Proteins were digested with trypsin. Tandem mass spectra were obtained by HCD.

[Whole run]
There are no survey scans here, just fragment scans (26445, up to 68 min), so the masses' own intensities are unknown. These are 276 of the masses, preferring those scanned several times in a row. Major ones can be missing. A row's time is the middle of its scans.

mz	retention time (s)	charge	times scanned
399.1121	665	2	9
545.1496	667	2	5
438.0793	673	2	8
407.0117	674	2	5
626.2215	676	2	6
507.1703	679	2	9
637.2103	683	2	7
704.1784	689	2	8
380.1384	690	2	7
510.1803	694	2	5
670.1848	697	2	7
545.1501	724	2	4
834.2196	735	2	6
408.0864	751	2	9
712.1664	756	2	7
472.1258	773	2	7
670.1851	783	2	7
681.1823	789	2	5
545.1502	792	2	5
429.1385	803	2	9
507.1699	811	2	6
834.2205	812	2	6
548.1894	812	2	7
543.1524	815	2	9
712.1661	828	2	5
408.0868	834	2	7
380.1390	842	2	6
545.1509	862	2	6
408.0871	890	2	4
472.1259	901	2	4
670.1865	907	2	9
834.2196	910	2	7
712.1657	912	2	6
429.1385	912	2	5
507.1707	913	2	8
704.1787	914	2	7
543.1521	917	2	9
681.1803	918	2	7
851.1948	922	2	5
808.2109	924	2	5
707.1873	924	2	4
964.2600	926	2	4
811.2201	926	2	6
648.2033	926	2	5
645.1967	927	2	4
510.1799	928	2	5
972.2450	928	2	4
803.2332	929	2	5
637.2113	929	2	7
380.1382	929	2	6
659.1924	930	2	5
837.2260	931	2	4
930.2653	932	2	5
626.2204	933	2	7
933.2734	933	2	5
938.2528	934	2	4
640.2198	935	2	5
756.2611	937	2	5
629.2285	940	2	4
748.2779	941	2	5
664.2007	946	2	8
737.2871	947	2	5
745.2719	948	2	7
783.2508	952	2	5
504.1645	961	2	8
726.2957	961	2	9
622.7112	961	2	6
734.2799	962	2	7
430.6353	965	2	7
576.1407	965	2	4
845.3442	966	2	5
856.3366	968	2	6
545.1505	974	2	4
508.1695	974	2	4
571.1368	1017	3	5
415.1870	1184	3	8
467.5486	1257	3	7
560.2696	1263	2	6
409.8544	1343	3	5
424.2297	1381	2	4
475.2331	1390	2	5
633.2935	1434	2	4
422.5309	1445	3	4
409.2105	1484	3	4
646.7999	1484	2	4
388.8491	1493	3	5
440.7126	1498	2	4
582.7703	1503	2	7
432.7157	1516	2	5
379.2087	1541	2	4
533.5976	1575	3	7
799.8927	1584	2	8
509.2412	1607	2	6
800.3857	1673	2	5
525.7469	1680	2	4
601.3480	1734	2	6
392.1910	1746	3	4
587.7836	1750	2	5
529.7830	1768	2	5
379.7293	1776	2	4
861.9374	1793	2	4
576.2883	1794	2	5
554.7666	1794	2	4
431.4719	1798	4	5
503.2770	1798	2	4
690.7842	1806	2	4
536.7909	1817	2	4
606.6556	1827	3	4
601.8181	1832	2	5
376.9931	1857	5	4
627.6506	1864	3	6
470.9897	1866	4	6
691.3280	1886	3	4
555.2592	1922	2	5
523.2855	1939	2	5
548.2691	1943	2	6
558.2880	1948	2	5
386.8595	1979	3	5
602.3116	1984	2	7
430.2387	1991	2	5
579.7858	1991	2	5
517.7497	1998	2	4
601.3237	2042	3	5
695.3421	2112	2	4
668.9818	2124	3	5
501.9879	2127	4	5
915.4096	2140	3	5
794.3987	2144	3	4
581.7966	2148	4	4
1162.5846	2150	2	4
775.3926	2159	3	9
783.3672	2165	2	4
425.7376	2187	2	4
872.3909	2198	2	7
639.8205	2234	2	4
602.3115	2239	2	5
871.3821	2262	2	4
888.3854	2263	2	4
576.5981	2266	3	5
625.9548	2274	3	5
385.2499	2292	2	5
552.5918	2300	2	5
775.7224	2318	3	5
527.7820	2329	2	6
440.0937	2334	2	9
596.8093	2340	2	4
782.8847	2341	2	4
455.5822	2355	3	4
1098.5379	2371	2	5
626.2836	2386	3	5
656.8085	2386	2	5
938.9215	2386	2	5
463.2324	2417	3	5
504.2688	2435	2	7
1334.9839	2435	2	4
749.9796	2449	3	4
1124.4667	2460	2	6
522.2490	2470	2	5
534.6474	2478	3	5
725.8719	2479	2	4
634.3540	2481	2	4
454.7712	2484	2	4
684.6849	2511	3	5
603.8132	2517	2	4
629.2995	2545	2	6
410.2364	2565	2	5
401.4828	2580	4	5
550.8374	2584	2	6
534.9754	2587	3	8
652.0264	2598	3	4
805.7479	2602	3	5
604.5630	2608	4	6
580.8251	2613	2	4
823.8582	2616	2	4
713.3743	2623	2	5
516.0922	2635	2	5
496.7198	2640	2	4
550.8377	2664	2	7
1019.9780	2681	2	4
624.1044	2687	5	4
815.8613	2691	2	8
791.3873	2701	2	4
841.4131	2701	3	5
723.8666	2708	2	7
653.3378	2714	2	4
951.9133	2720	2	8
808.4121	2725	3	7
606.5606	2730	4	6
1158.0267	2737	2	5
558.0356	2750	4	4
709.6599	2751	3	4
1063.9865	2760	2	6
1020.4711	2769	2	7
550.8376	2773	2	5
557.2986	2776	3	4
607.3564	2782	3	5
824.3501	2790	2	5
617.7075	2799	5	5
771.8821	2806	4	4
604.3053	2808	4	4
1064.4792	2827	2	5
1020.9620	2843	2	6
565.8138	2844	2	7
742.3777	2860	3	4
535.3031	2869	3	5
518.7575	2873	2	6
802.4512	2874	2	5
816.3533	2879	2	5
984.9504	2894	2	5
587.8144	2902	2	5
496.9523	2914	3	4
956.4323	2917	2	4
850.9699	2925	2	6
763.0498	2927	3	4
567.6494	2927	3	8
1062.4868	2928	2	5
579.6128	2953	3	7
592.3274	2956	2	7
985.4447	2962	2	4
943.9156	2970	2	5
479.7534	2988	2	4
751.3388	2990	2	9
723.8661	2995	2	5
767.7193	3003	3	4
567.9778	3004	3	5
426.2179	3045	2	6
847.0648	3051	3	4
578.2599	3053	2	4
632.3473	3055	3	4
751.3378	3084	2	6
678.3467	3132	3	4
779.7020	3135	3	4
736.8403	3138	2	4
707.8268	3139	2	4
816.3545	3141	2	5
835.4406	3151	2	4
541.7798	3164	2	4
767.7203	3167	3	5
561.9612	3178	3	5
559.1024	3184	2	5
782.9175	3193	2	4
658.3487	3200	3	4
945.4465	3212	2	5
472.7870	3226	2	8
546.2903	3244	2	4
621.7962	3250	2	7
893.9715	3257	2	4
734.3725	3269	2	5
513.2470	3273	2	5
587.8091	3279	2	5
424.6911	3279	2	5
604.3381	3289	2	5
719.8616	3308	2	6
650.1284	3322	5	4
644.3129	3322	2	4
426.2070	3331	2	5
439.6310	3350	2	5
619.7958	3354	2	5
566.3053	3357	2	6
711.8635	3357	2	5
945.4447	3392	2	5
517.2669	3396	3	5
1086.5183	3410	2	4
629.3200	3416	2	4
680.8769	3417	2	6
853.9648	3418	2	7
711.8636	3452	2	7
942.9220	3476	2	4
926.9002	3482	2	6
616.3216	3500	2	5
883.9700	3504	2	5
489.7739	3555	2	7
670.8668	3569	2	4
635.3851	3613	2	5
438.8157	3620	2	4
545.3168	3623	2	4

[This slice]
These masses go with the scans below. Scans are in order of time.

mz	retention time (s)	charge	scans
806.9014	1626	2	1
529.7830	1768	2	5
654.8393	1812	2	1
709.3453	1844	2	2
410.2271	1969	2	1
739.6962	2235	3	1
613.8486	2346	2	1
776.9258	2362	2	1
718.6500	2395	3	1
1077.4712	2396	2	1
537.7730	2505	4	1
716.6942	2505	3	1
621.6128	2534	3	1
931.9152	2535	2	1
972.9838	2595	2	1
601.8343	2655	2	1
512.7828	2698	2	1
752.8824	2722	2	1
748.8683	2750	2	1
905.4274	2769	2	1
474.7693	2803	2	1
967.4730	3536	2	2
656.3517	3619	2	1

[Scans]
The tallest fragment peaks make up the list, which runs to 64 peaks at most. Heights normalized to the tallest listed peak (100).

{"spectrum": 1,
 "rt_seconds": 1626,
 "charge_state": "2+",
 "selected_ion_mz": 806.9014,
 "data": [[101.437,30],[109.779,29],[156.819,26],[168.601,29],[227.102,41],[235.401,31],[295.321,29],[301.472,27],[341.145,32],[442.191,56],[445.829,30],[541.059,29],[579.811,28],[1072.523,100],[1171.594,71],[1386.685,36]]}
Match: PENTVAQNQEQQVK
Confidence in the match: 90%
Peak identities:
mz,ion
1072.523,y9
1171.594,y10
442.191,b4
227.102,b2
1386.685,y12
341.145,b3

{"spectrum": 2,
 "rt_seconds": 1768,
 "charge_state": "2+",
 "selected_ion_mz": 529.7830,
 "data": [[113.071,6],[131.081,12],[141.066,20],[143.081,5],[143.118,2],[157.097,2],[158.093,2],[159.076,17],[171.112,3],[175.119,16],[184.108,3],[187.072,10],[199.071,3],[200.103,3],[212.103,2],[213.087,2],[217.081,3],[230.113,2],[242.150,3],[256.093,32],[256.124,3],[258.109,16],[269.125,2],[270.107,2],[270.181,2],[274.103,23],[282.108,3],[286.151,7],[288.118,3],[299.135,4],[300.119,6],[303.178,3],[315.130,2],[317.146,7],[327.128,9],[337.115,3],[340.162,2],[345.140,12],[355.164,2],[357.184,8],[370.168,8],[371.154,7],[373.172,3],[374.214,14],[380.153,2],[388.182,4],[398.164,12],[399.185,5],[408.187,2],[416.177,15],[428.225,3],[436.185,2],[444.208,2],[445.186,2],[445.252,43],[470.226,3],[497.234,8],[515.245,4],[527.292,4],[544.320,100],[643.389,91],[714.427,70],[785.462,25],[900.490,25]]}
Match: GTDAAVVAAQR
Confidence in the match: 99%
Peak identities:
mz,ion
544.320,y5
643.389,y6
714.427,y7
445.252,y4
256.093,b3-H2O
900.490,y9
785.462,y8
274.103,b3
141.066,b2-H2O
159.076,b2
258.109,int DAA
175.119,y1
416.177,b5
374.214,y3
398.164,b5-H2O
345.140,b4
131.081,a2
187.072,int DA
327.128,b4-H2O
497.234,b6-H2O
286.151,y2-NH3
317.146,a4
143.081,int AA
388.182,a5
515.245,b6
527.292,y5-NH3
242.150,int AAV
303.178,y2
288.118,int TDA
171.112,int AV
200.103,int AQ
428.225,y4-NH3
217.081,int TD
199.071,int TD-H2O
270.107,int TDA-H2O
158.093,y1-NH3
270.181,int AVV
143.118,int AV-CO

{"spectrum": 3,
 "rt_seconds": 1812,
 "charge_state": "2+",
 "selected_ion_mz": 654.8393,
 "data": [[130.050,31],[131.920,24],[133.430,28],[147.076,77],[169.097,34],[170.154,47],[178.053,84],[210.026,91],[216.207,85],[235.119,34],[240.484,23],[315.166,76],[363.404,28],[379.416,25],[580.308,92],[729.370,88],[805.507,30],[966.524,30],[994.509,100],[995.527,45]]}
Match: PHAAPSPAPPAPAQ
Confidence in the match: 85%
Peak identities:
mz,ion
994.509,b11
580.308,y6
729.370,b8
147.076,y1
315.166,y3
169.097,int AP
235.119,b2
130.050,y1-NH3

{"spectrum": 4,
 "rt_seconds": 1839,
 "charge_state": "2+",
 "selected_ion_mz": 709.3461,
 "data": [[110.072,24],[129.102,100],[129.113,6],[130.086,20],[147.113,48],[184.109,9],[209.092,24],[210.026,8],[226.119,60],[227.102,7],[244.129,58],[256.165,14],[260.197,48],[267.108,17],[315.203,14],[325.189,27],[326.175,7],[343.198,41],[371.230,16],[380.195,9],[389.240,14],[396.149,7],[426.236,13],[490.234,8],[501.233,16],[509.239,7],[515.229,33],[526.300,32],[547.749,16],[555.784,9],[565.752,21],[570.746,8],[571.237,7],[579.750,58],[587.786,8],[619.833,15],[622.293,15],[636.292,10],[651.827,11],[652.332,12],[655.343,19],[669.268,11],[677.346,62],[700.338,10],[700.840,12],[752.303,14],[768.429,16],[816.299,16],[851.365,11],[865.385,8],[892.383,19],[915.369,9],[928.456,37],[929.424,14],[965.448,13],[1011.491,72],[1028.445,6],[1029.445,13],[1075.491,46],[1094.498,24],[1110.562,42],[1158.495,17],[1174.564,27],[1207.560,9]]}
Match: DKVM(ox)C(cam)IEHEIK
Confidence in the match: 99%
Peak identities:
mz,ion
129.102,y1-H2O
1011.491,y8-CH4SO
677.346,precursor-CH4SO++
226.119,b2-H2O
579.750,b9++
244.129,b2
260.197,y2
147.113,y1
1075.491,y8
1110.562,y9-CH4SO
343.198,b3
928.456,y7
515.229,b8++
526.300,y4
1174.564,y9
325.189,b3-H2O
1094.498,b9-CH4SO
110.072,immonium H
130.086,y1-NH3
655.343,y5
892.383,b7
267.108,int EH
1158.495,b9
371.230,y3-H2O
768.429,y6
619.833,y10-CH4SO++
315.203,a3
389.240,y3
426.236,b4-CH4SO
965.448,b8-CH4SO
1029.445,b8
652.332,y10++ 13C
700.840,precursor-H2O++ 13C
651.827,y10++
636.292,b10++
700.338,precursor-H2O++
555.784,y9-CH4SO++
380.195,int IEH
490.234,b4
570.746,b9-H2O++
587.786,y9++
227.102,b2-NH3
571.237,b9-NH3++
509.239,int IEHE
326.175,b3-NH3
396.149,int EHE

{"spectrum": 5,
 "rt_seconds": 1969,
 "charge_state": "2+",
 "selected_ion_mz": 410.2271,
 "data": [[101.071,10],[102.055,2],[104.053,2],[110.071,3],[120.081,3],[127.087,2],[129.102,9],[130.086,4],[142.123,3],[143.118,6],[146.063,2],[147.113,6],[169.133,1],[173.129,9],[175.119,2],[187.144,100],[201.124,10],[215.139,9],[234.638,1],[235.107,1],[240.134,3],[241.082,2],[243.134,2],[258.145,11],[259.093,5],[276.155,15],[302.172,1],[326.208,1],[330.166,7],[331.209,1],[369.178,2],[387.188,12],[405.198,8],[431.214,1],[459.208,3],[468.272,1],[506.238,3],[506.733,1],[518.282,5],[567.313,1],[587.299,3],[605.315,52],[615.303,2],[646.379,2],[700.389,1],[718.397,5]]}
Match: TLSLEEK
Confidence in the match: 99%
Peak identities:
mz,ion
187.144,a2
605.315,y5
276.155,y2
387.188,y3-H2O
258.145,y2-H2O
201.124,int LS
215.139,b2
173.129,int LS-CO
129.102,y1-H2O
405.198,y3
330.166,int SLE
147.113,y1
259.093,int EE
718.397,y6
518.282,y4
130.086,y1-NH3
459.208,int SLEE
587.299,y5-H2O
102.055,immonium E
243.134,int LE
241.082,int EE-H2O
302.172,b3
700.389,y6-H2O

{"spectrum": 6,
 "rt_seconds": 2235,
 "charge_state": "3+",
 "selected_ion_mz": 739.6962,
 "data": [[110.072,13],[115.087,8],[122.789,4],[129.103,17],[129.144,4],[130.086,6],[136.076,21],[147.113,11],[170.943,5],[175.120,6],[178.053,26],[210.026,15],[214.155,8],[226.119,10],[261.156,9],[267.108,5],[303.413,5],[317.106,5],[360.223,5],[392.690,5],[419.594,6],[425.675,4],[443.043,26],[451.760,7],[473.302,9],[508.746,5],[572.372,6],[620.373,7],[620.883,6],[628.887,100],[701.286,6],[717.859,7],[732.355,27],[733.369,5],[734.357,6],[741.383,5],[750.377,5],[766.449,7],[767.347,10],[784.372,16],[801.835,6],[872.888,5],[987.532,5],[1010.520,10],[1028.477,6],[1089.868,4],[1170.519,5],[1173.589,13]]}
Match: VREHFN(deam)PYYDEGHVIVNK
Confidence in the match: 90%
Peak identities:
mz,ion
136.076,immonium Y
129.103,y1-H2O
784.372,b6
110.072,immonium H
1173.589,y10
147.113,y1
767.347,b6-NH3
1010.520,y9
473.302,y4
261.156,y2
766.449,y7
130.086,y1-NH3
572.372,y5
392.690,b6++
872.888,b14++
360.223,y3

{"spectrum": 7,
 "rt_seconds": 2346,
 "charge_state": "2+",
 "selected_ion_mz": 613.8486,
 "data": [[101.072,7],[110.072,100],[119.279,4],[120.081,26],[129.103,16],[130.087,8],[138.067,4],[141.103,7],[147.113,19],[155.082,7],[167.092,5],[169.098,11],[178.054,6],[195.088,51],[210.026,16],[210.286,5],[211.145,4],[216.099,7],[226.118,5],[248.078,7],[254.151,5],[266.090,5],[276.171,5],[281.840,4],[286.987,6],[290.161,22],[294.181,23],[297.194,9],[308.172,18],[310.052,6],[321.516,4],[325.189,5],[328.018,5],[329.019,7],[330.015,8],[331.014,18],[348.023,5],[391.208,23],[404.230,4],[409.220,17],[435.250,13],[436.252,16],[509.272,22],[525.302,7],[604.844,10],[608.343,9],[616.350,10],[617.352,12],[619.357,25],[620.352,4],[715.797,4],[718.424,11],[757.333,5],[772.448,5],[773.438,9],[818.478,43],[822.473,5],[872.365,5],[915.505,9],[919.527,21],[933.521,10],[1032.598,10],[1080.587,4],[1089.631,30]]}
Match: HGLTPIVSQFK
Confidence in the match: 99%
Peak identities:
mz,ion
110.072,immonium H
195.088,b2
818.478,y7
1089.631,y10
120.081,immonium F
619.357,b6
391.208,b4-H2O
294.181,y2
509.272,y4
290.161,b3-H2O
919.527,y8
147.113,y1
308.172,b3
409.220,b4
129.103,y1-H2O
718.424,b7
933.521,b9
604.844,precursor-H2O++
915.505,b9-H2O
608.343,y5
130.087,y1-NH3
525.302,int PIVSQ
101.072,immonium Q
216.099,int SQ
276.171,y2-H2O
167.092,a2
1080.587,b10
211.145,int PI
404.230,y3-H2O

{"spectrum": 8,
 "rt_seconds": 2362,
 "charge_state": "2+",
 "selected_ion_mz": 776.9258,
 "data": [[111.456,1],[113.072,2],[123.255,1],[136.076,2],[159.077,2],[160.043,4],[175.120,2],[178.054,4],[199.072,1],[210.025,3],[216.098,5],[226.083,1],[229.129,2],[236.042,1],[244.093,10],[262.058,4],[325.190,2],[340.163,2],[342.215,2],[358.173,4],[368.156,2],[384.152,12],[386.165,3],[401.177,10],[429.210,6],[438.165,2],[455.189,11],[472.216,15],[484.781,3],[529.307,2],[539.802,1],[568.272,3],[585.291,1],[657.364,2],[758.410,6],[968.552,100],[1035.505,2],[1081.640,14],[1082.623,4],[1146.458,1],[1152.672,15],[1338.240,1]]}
Match: NER(cit)AIPITQTGPVR
Confidence in the match: 90%
Peak identities:
mz,ion
968.552,y9
472.216,b4
1152.672,y11
1081.640,y10
384.152,b3-NH3
455.189,b4-NH3
244.093,b2
401.177,b3
758.410,y7
216.098,a2
358.173,int ER(cit)A
484.781,y9++
568.272,b5-NH3
342.215,int R(cit)AI
229.129,int R(cit)A
340.163,int ER(cit)A-H2O
657.364,y6
159.077,int TG
529.307,y5
175.120,y1
585.291,b5
226.083,b2-H2O

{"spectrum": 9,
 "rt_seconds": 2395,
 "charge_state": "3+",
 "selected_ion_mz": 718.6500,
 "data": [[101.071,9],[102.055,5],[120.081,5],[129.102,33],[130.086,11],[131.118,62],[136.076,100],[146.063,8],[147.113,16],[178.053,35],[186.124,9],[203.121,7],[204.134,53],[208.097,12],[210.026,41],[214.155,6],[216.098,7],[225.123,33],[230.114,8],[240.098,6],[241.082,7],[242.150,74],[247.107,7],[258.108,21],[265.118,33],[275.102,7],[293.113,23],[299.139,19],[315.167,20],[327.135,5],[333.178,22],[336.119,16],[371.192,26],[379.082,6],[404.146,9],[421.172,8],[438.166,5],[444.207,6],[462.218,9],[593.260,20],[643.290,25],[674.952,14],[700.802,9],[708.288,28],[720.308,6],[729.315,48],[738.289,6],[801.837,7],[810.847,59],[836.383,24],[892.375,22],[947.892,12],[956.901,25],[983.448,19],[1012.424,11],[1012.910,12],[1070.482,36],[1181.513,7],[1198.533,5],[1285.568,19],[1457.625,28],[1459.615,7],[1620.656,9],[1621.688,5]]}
Match: IQEYYGDSQSFKDMEEGK
Confidence in the match: 99%
Peak identities:
mz,ion
136.076,immonium Y
242.150,b2
810.847,y14++
204.134,y2
729.315,y13++
1070.482,y9
265.118,int EY-CO
225.123,b2-NH3
129.102,y1-H2O
708.288,y6
1457.625,y13
371.192,b3
643.290,y11++
956.901,y16++
836.383,y7
293.113,int EY
892.375,y15++
333.178,y3
258.108,int QE
315.167,y3-H2O
593.260,y5
983.448,y8
299.139,int YY-CO
1285.568,y11
336.119,int YGD
147.113,y1
947.892,y16-H2O++
130.086,y1-NH3
1012.424,y17-NH3++
101.071,immonium Q
700.802,y12++
462.218,y4
186.124,y2-H2O
421.172,int QEY
230.114,int QE-CO
216.098,int SQ
1181.513,y10-NH3
801.837,y14-H2O++
275.102,int EY-H2O
214.155,a2
444.207,y4-H2O
240.098,int QE-H2O
720.308,y13-H2O++
327.135,int YY
1198.533,y10
120.081,immonium F
102.055,immonium E

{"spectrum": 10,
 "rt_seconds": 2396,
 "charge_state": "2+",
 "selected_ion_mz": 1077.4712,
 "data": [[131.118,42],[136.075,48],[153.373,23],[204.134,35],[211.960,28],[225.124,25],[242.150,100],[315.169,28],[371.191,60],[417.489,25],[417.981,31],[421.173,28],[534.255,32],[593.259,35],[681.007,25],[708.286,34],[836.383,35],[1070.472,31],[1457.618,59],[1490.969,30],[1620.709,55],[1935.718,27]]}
Same neutral mass as scan 9, in a different charge state and at about the same time. The peaks in common include that scan's b2, b3, y2, y5, y6, y7, y9 and y13.
Match: IQEYYGDSQSFKDMEEGK
Confidence in the match: 99%
Peak identities:
mz,ion
242.150,b2
371.191,b3
1457.618,y13
136.075,immonium Y
836.383,y7
593.259,y5
204.134,y2
708.286,y6
534.255,b4
1070.472,y9
315.169,y3-H2O
421.173,int QEY
225.124,b2-NH3

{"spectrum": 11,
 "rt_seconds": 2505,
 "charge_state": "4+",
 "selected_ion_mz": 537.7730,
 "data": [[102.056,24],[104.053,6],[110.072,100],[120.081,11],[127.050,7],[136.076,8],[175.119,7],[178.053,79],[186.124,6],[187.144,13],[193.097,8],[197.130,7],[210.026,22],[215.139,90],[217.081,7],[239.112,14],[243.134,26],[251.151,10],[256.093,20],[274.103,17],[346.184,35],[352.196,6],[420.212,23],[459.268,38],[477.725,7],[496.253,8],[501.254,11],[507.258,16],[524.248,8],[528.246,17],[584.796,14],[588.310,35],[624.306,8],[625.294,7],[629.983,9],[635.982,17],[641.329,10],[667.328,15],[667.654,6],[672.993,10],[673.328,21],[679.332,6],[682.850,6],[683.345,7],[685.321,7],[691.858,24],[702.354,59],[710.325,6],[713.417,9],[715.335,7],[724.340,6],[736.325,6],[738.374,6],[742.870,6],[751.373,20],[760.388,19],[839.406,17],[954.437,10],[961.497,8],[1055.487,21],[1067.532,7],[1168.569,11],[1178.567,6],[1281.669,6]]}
Match: LEGSELHTLITDHNELGGGR
Confidence in the match: 99%
Peak identities:
mz,ion
110.072,immonium H
215.139,a2
702.354,y7
459.268,y5
588.310,y6
346.184,y4
243.134,b2
691.858,y13++
102.056,immonium E
420.212,y8++
1055.487,y10
751.373,y14-H2O++
256.093,int EGS-H2O
760.388,y14++
528.246,y10++
635.982,y18+++
274.103,int EGS
839.406,y8
507.258,y14+++
239.112,int HT
584.796,y11++
1168.569,y11
251.151,int LH
641.329,y12++
954.437,y9
683.345,y13-NH3++
685.321,y7-NH3
175.119,y1
477.725,y9++
217.081,int SE
352.196,int LHT
1281.669,y12
682.850,y13-H2O++

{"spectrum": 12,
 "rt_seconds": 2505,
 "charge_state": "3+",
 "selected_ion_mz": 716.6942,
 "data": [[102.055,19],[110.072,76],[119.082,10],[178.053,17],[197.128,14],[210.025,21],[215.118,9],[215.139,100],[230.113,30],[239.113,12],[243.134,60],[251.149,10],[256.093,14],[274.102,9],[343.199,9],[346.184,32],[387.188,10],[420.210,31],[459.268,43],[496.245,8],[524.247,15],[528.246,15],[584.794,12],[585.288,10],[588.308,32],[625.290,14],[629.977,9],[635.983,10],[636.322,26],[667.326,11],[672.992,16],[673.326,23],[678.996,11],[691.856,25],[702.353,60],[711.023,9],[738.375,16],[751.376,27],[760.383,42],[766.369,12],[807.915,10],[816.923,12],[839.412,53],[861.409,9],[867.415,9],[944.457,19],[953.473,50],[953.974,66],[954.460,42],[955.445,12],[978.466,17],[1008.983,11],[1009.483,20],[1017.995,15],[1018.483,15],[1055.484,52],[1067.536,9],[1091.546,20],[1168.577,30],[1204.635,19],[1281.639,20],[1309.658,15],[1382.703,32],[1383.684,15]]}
Same neutral mass as scan 11, in a different charge state and at about the same time. Shared peaks include scan 11's y8++, y10, y10++, y11, y11++, y13++, y14++ and y18+++.
Match: LEGSELHTLITDHNELGGGR
Confidence in the match: 99%
Peak identities:
mz,ion
215.139,a2
110.072,immonium H
953.974,y18++ 13C
702.353,y7
243.134,b2
839.412,y8
1055.484,y10
953.473,y18++
459.268,y5
760.383,y14++
1382.703,y13
588.308,y6
346.184,y4
420.210,y8++
1168.577,y11
751.376,y14-H2O++
691.856,y13++
1009.483,y19-NH3++
1281.639,y12
944.457,y18-H2O++
102.055,immonium E
978.466,b19-H2O++
738.375,a7
1309.658,b12
1017.995,y19++
528.246,y10++
256.093,int EGS-H2O
766.369,b7
239.113,int HT
584.794,y11++
816.923,y15++
678.996,y19+++
1008.983,y19-H2O++
635.983,y18+++
387.188,b4
251.149,int LH
807.915,y15-H2O++
711.023,precursor-NH3+++
274.102,int EGS
867.415,b8
215.118,y2-NH3

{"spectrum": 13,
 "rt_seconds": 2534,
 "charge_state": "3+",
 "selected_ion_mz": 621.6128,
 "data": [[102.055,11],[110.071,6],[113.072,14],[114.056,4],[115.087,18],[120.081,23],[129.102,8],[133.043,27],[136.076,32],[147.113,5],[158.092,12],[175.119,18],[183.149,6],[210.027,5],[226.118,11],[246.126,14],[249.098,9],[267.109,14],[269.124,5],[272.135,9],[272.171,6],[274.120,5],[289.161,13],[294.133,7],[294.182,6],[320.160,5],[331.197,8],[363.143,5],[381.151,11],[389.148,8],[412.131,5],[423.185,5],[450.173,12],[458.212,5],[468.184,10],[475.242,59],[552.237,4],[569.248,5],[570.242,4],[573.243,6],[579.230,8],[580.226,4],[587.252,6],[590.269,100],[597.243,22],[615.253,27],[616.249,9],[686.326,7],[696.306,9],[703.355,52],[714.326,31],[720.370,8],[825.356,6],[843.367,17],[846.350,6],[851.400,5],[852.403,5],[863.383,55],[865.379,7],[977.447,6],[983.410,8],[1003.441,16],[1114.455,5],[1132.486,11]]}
Match: EHNSFVERC(cam)IDWNR with an M+1 precursor
Confidence in the match: 90%
Peak identities:
mz,ion
590.269,y4
475.242,y3
863.383,y6
703.355,y5
714.326,b6
133.043,immonium C(cam)
615.253,b5
120.081,immonium F
597.243,b5-H2O
175.119,y1
843.367,b7
267.109,b2
246.126,int C(cam)I-CO
289.161,y2
158.092,y1-NH3
450.173,b4-H2O
102.055,a1
381.151,b3
468.184,b4
249.098,b2-H2O
272.135,y2-NH3
696.306,b6-H2O
389.148,int C(cam)ID
686.326,y5-NH3
110.071,immonium H
825.356,b7-H2O
846.350,y6-NH3
573.243,y4-NH3
363.143,b3-H2O
274.120,int C(cam)I
458.212,y3-NH3

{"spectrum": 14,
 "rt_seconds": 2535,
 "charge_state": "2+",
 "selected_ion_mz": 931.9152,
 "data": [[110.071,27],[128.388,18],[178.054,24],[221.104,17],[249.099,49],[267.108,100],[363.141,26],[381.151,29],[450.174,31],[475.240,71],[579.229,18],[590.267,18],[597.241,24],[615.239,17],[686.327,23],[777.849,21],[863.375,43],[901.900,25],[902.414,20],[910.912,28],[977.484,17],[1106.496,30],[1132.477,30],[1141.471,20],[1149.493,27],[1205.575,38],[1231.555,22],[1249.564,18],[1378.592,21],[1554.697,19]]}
Match: EHNSFVERC(cam)IDWNR with an M+1 precursor
Confidence in the match: 80%
Peak identities:
mz,ion
267.108,b2
475.240,y3
249.099,b2-H2O
863.375,y6
450.174,b4-H2O
381.151,b3
110.071,immonium H
363.141,b3-H2O
597.241,b5-H2O
686.327,y5-NH3
1141.471,b9-H2O
590.267,y4

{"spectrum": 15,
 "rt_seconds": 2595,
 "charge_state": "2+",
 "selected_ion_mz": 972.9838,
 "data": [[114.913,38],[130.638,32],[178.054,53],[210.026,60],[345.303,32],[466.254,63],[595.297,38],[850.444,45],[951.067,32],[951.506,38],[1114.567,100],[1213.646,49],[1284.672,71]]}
Match: SGSPANFAVYTGVVEPHGR
Confidence in the match: 90%
Peak identities:
mz,ion
1114.567,y10
1284.672,y12
466.254,y4
1213.646,y11
595.297,y5
951.506,y9

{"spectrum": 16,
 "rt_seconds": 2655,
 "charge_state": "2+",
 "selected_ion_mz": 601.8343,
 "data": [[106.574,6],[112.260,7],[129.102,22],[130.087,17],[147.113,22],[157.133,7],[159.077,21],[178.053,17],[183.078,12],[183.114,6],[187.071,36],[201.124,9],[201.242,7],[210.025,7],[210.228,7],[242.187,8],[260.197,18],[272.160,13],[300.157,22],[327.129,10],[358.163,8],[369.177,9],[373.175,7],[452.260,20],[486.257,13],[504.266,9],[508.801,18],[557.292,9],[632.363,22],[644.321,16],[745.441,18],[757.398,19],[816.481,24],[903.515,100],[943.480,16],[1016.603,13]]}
Match: DAISAIKDEIK
Confidence in the match: 99%
Peak identities:
mz,ion
903.515,y8
187.071,b2
816.481,y7
129.102,y1-H2O
300.157,b3
147.113,y1
632.363,y5
159.077,a2
452.260,y8++
745.441,y6
508.801,y9++
260.197,y2
130.087,y1-NH3
943.480,b9
486.257,y4-H2O
272.160,a3
1016.603,y9
504.266,y4
369.177,b4-H2O
201.124,int IS
242.187,y2-H2O
358.163,int DEI
183.114,int IS-H2O

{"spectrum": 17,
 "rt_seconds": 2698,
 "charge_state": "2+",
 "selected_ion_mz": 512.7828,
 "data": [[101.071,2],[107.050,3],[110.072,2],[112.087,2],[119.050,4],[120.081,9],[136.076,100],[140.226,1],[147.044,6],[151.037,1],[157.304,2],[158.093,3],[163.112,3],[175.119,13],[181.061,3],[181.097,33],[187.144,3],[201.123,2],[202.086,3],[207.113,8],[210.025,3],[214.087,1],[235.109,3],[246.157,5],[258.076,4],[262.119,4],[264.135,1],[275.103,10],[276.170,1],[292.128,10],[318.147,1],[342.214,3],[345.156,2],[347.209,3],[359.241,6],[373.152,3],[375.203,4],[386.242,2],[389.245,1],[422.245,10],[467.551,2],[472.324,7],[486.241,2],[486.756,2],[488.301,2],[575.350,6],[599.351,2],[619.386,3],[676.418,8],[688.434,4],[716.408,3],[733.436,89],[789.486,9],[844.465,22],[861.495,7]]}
Match: YQGGFLLAR
Confidence in the match: 99%
Peak identities:
mz,ion
136.076,immonium Y
733.436,y7
844.465,y8-NH3
175.119,y1
292.128,b2
275.103,b2-NH3
120.081,immonium F
676.418,y6
861.495,y8
472.324,y4
359.241,y3
246.157,y2
375.203,int GGFL
262.119,int GGF
158.093,y1-NH3
716.408,y7-NH3
342.214,y3-NH3
101.071,immonium Q
112.087,immonium R-NH3
264.135,a2

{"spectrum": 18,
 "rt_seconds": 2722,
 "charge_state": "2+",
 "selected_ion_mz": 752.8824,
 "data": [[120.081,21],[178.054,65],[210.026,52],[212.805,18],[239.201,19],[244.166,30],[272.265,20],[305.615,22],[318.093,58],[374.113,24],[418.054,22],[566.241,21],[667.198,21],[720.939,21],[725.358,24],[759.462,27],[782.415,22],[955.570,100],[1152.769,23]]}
Match: SDDMTPVVTTITPK
Confidence in the match: 90%
Peak identities:
mz,ion
955.570,y9
318.093,b3
244.166,y2
759.462,y7

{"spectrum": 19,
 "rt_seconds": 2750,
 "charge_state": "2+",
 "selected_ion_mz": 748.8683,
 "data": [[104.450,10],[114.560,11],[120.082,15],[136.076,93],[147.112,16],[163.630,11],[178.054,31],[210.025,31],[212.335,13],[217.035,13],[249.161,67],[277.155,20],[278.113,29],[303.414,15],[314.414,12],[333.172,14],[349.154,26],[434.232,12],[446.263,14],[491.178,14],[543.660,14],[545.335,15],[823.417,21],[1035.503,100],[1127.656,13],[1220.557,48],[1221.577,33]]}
Match: IYGGAPDYDVLGEK
Confidence in the match: 99%
Peak identities:
mz,ion
1035.503,y9
136.076,immonium Y
249.161,a2
1220.557,y12
1221.577,b12
278.113,int YGG
823.417,y7
277.155,b2
147.112,y1
545.335,y5
446.263,y4
333.172,y3
491.178,int PDYD

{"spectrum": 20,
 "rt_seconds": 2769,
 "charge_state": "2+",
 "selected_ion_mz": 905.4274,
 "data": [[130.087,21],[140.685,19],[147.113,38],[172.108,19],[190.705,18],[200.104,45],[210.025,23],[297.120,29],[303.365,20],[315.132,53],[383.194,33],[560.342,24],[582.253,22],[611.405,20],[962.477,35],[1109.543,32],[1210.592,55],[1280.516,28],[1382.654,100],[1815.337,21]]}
Match: QADIGDTFDDTATQAIK
Confidence in the match: 99%
Peak identities:
mz,ion
1382.654,y13
1210.592,y11
315.132,b3
200.104,b2
147.113,y1
962.477,y9
1109.543,y10
297.120,b3-H2O
560.342,y5
582.253,b6-H2O
130.087,y1-NH3
172.108,a2

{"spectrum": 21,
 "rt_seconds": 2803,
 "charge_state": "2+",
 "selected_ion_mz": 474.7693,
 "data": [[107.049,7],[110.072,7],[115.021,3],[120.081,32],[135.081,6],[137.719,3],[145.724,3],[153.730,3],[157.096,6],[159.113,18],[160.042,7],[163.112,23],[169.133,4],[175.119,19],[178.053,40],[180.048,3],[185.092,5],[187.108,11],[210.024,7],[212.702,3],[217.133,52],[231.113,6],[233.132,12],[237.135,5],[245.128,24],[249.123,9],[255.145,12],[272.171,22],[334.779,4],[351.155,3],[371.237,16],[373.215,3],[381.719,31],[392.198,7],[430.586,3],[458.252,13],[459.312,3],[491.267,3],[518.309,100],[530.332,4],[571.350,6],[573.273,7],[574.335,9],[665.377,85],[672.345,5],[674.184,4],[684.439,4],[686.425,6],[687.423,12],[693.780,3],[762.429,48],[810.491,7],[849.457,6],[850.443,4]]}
Match: VSPFFVPR
Confidence in the match: 99%
Peak identities:
mz,ion
518.309,y4
665.377,y5
217.133,int PF-CO
762.429,y6
120.081,immonium F
381.719,y6++
245.128,int PF
272.171,y2
175.119,y1
159.113,a2
371.237,y3
255.145,y2-NH3
187.108,b2
392.198,int PFF
849.457,y7
157.096,int SP-CO
185.092,int SP
491.267,int PFFV

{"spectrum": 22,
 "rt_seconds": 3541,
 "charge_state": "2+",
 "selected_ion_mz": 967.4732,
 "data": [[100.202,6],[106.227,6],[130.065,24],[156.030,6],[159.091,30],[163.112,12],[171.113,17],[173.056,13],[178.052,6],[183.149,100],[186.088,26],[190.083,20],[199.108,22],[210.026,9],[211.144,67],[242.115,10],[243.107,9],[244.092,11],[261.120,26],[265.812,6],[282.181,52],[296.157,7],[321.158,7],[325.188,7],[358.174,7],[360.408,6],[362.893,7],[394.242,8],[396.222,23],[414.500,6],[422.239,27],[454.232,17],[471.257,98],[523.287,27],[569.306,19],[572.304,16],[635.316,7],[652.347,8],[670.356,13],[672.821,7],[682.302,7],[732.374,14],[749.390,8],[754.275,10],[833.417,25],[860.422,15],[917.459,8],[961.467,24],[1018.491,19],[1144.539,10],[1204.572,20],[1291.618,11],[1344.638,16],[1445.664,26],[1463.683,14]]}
Match: TPPAGVFYQGWSATPIANG
Confidence in the match: 99%
Peak identities:
mz,ion
183.149,int PI-CO
471.257,y5
211.144,int PI
282.181,int PIA
159.091,immonium W
523.287,b6
422.239,int PPAGV
1445.664,b14-H2O
261.120,y3
186.088,int QG
833.417,b8
961.467,b9
396.222,int PIAN
199.108,b2
190.083,y2
1204.572,b11
1018.491,b10
569.306,int PPAGVF
454.232,y5-NH3
171.113,a2
1344.638,b13-H2O
572.304,y6
1463.683,b14
670.356,b7
173.056,y2-NH3
244.092,y3-NH3
1291.618,b12
243.107,y3-H2O
652.347,b7-H2O
325.188,int PAGV
296.157,b3
635.316,int PAGVFY

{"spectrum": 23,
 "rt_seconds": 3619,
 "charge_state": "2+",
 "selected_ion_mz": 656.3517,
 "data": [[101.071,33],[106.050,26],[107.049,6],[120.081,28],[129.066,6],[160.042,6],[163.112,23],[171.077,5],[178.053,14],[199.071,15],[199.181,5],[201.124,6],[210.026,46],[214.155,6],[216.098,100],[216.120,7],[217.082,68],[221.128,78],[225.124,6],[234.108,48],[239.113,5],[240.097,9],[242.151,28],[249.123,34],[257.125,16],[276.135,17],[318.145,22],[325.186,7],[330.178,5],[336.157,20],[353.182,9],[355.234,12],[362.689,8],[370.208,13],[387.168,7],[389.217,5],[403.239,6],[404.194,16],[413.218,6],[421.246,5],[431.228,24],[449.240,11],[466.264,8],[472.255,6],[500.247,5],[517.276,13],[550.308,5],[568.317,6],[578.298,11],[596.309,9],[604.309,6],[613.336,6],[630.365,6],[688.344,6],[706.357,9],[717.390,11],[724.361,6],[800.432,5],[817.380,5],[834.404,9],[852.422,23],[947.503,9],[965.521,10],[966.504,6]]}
Match: TFSLFQQLIQS
Confidence in the match: 99%
Peak identities:
mz,ion
216.098,y2-H2O
221.128,a2
217.082,y2-NH3
234.108,y2
249.123,b2
101.071,immonium Q
242.151,int QL
120.081,immonium F
106.050,y1
431.228,b4-H2O
852.422,b7
318.145,b3-H2O
336.157,b3
276.135,int FQ
404.194,int FQQ
257.125,int QQ
370.208,int QQL
517.276,int LFQQ
355.234,int QLI
578.298,b5-H2O
449.240,b4
965.521,b8
834.404,b7-H2O
706.357,b6-H2O
947.503,b8-H2O
596.309,b5
214.155,int QL-CO
724.361,b6
201.124,int SL
389.217,int LFQ
421.246,a4

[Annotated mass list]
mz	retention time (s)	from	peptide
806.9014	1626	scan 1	PENTVAQNQEQQVK
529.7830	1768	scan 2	GTDAAVVAAQR
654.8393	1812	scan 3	PHAAPSPAPPAPAQ
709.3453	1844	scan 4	DKVM(ox)C(cam)IEHEIK
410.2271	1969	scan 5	TLSLEEK
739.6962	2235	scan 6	VREHFN(deam)PYYDEGHVIVNK
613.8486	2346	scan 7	HGLTPIVSQFK
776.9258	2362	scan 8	NER(cit)AIPITQTGPVR
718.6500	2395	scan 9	IQEYYGDSQSFKDMEEGK
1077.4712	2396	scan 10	IQEYYGDSQSFKDMEEGK
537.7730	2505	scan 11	LEGSELHTLITDHNELGGGR
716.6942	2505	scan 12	LEGSELHTLITDHNELGGGR
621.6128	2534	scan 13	EHNSFVERC(cam)IDWNR with an M+1 precursor
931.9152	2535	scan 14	EHNSFVERC(cam)IDWNR with an M+1 precursor (uncertain)
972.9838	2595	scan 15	SGSPANFAVYTGVVEPHGR
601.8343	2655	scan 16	DAISAIKDEIK
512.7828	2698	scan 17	YQGGFLLAR
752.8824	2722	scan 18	SDDMTPVVTTITPK
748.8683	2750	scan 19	IYGGAPDYDVLGEK
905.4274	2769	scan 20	QADIGDTFDDTATQAIK
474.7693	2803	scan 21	VSPFFVPR
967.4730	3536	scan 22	TPPAGVFYQGWSATPIANG
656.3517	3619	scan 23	TFSLFQQLIQS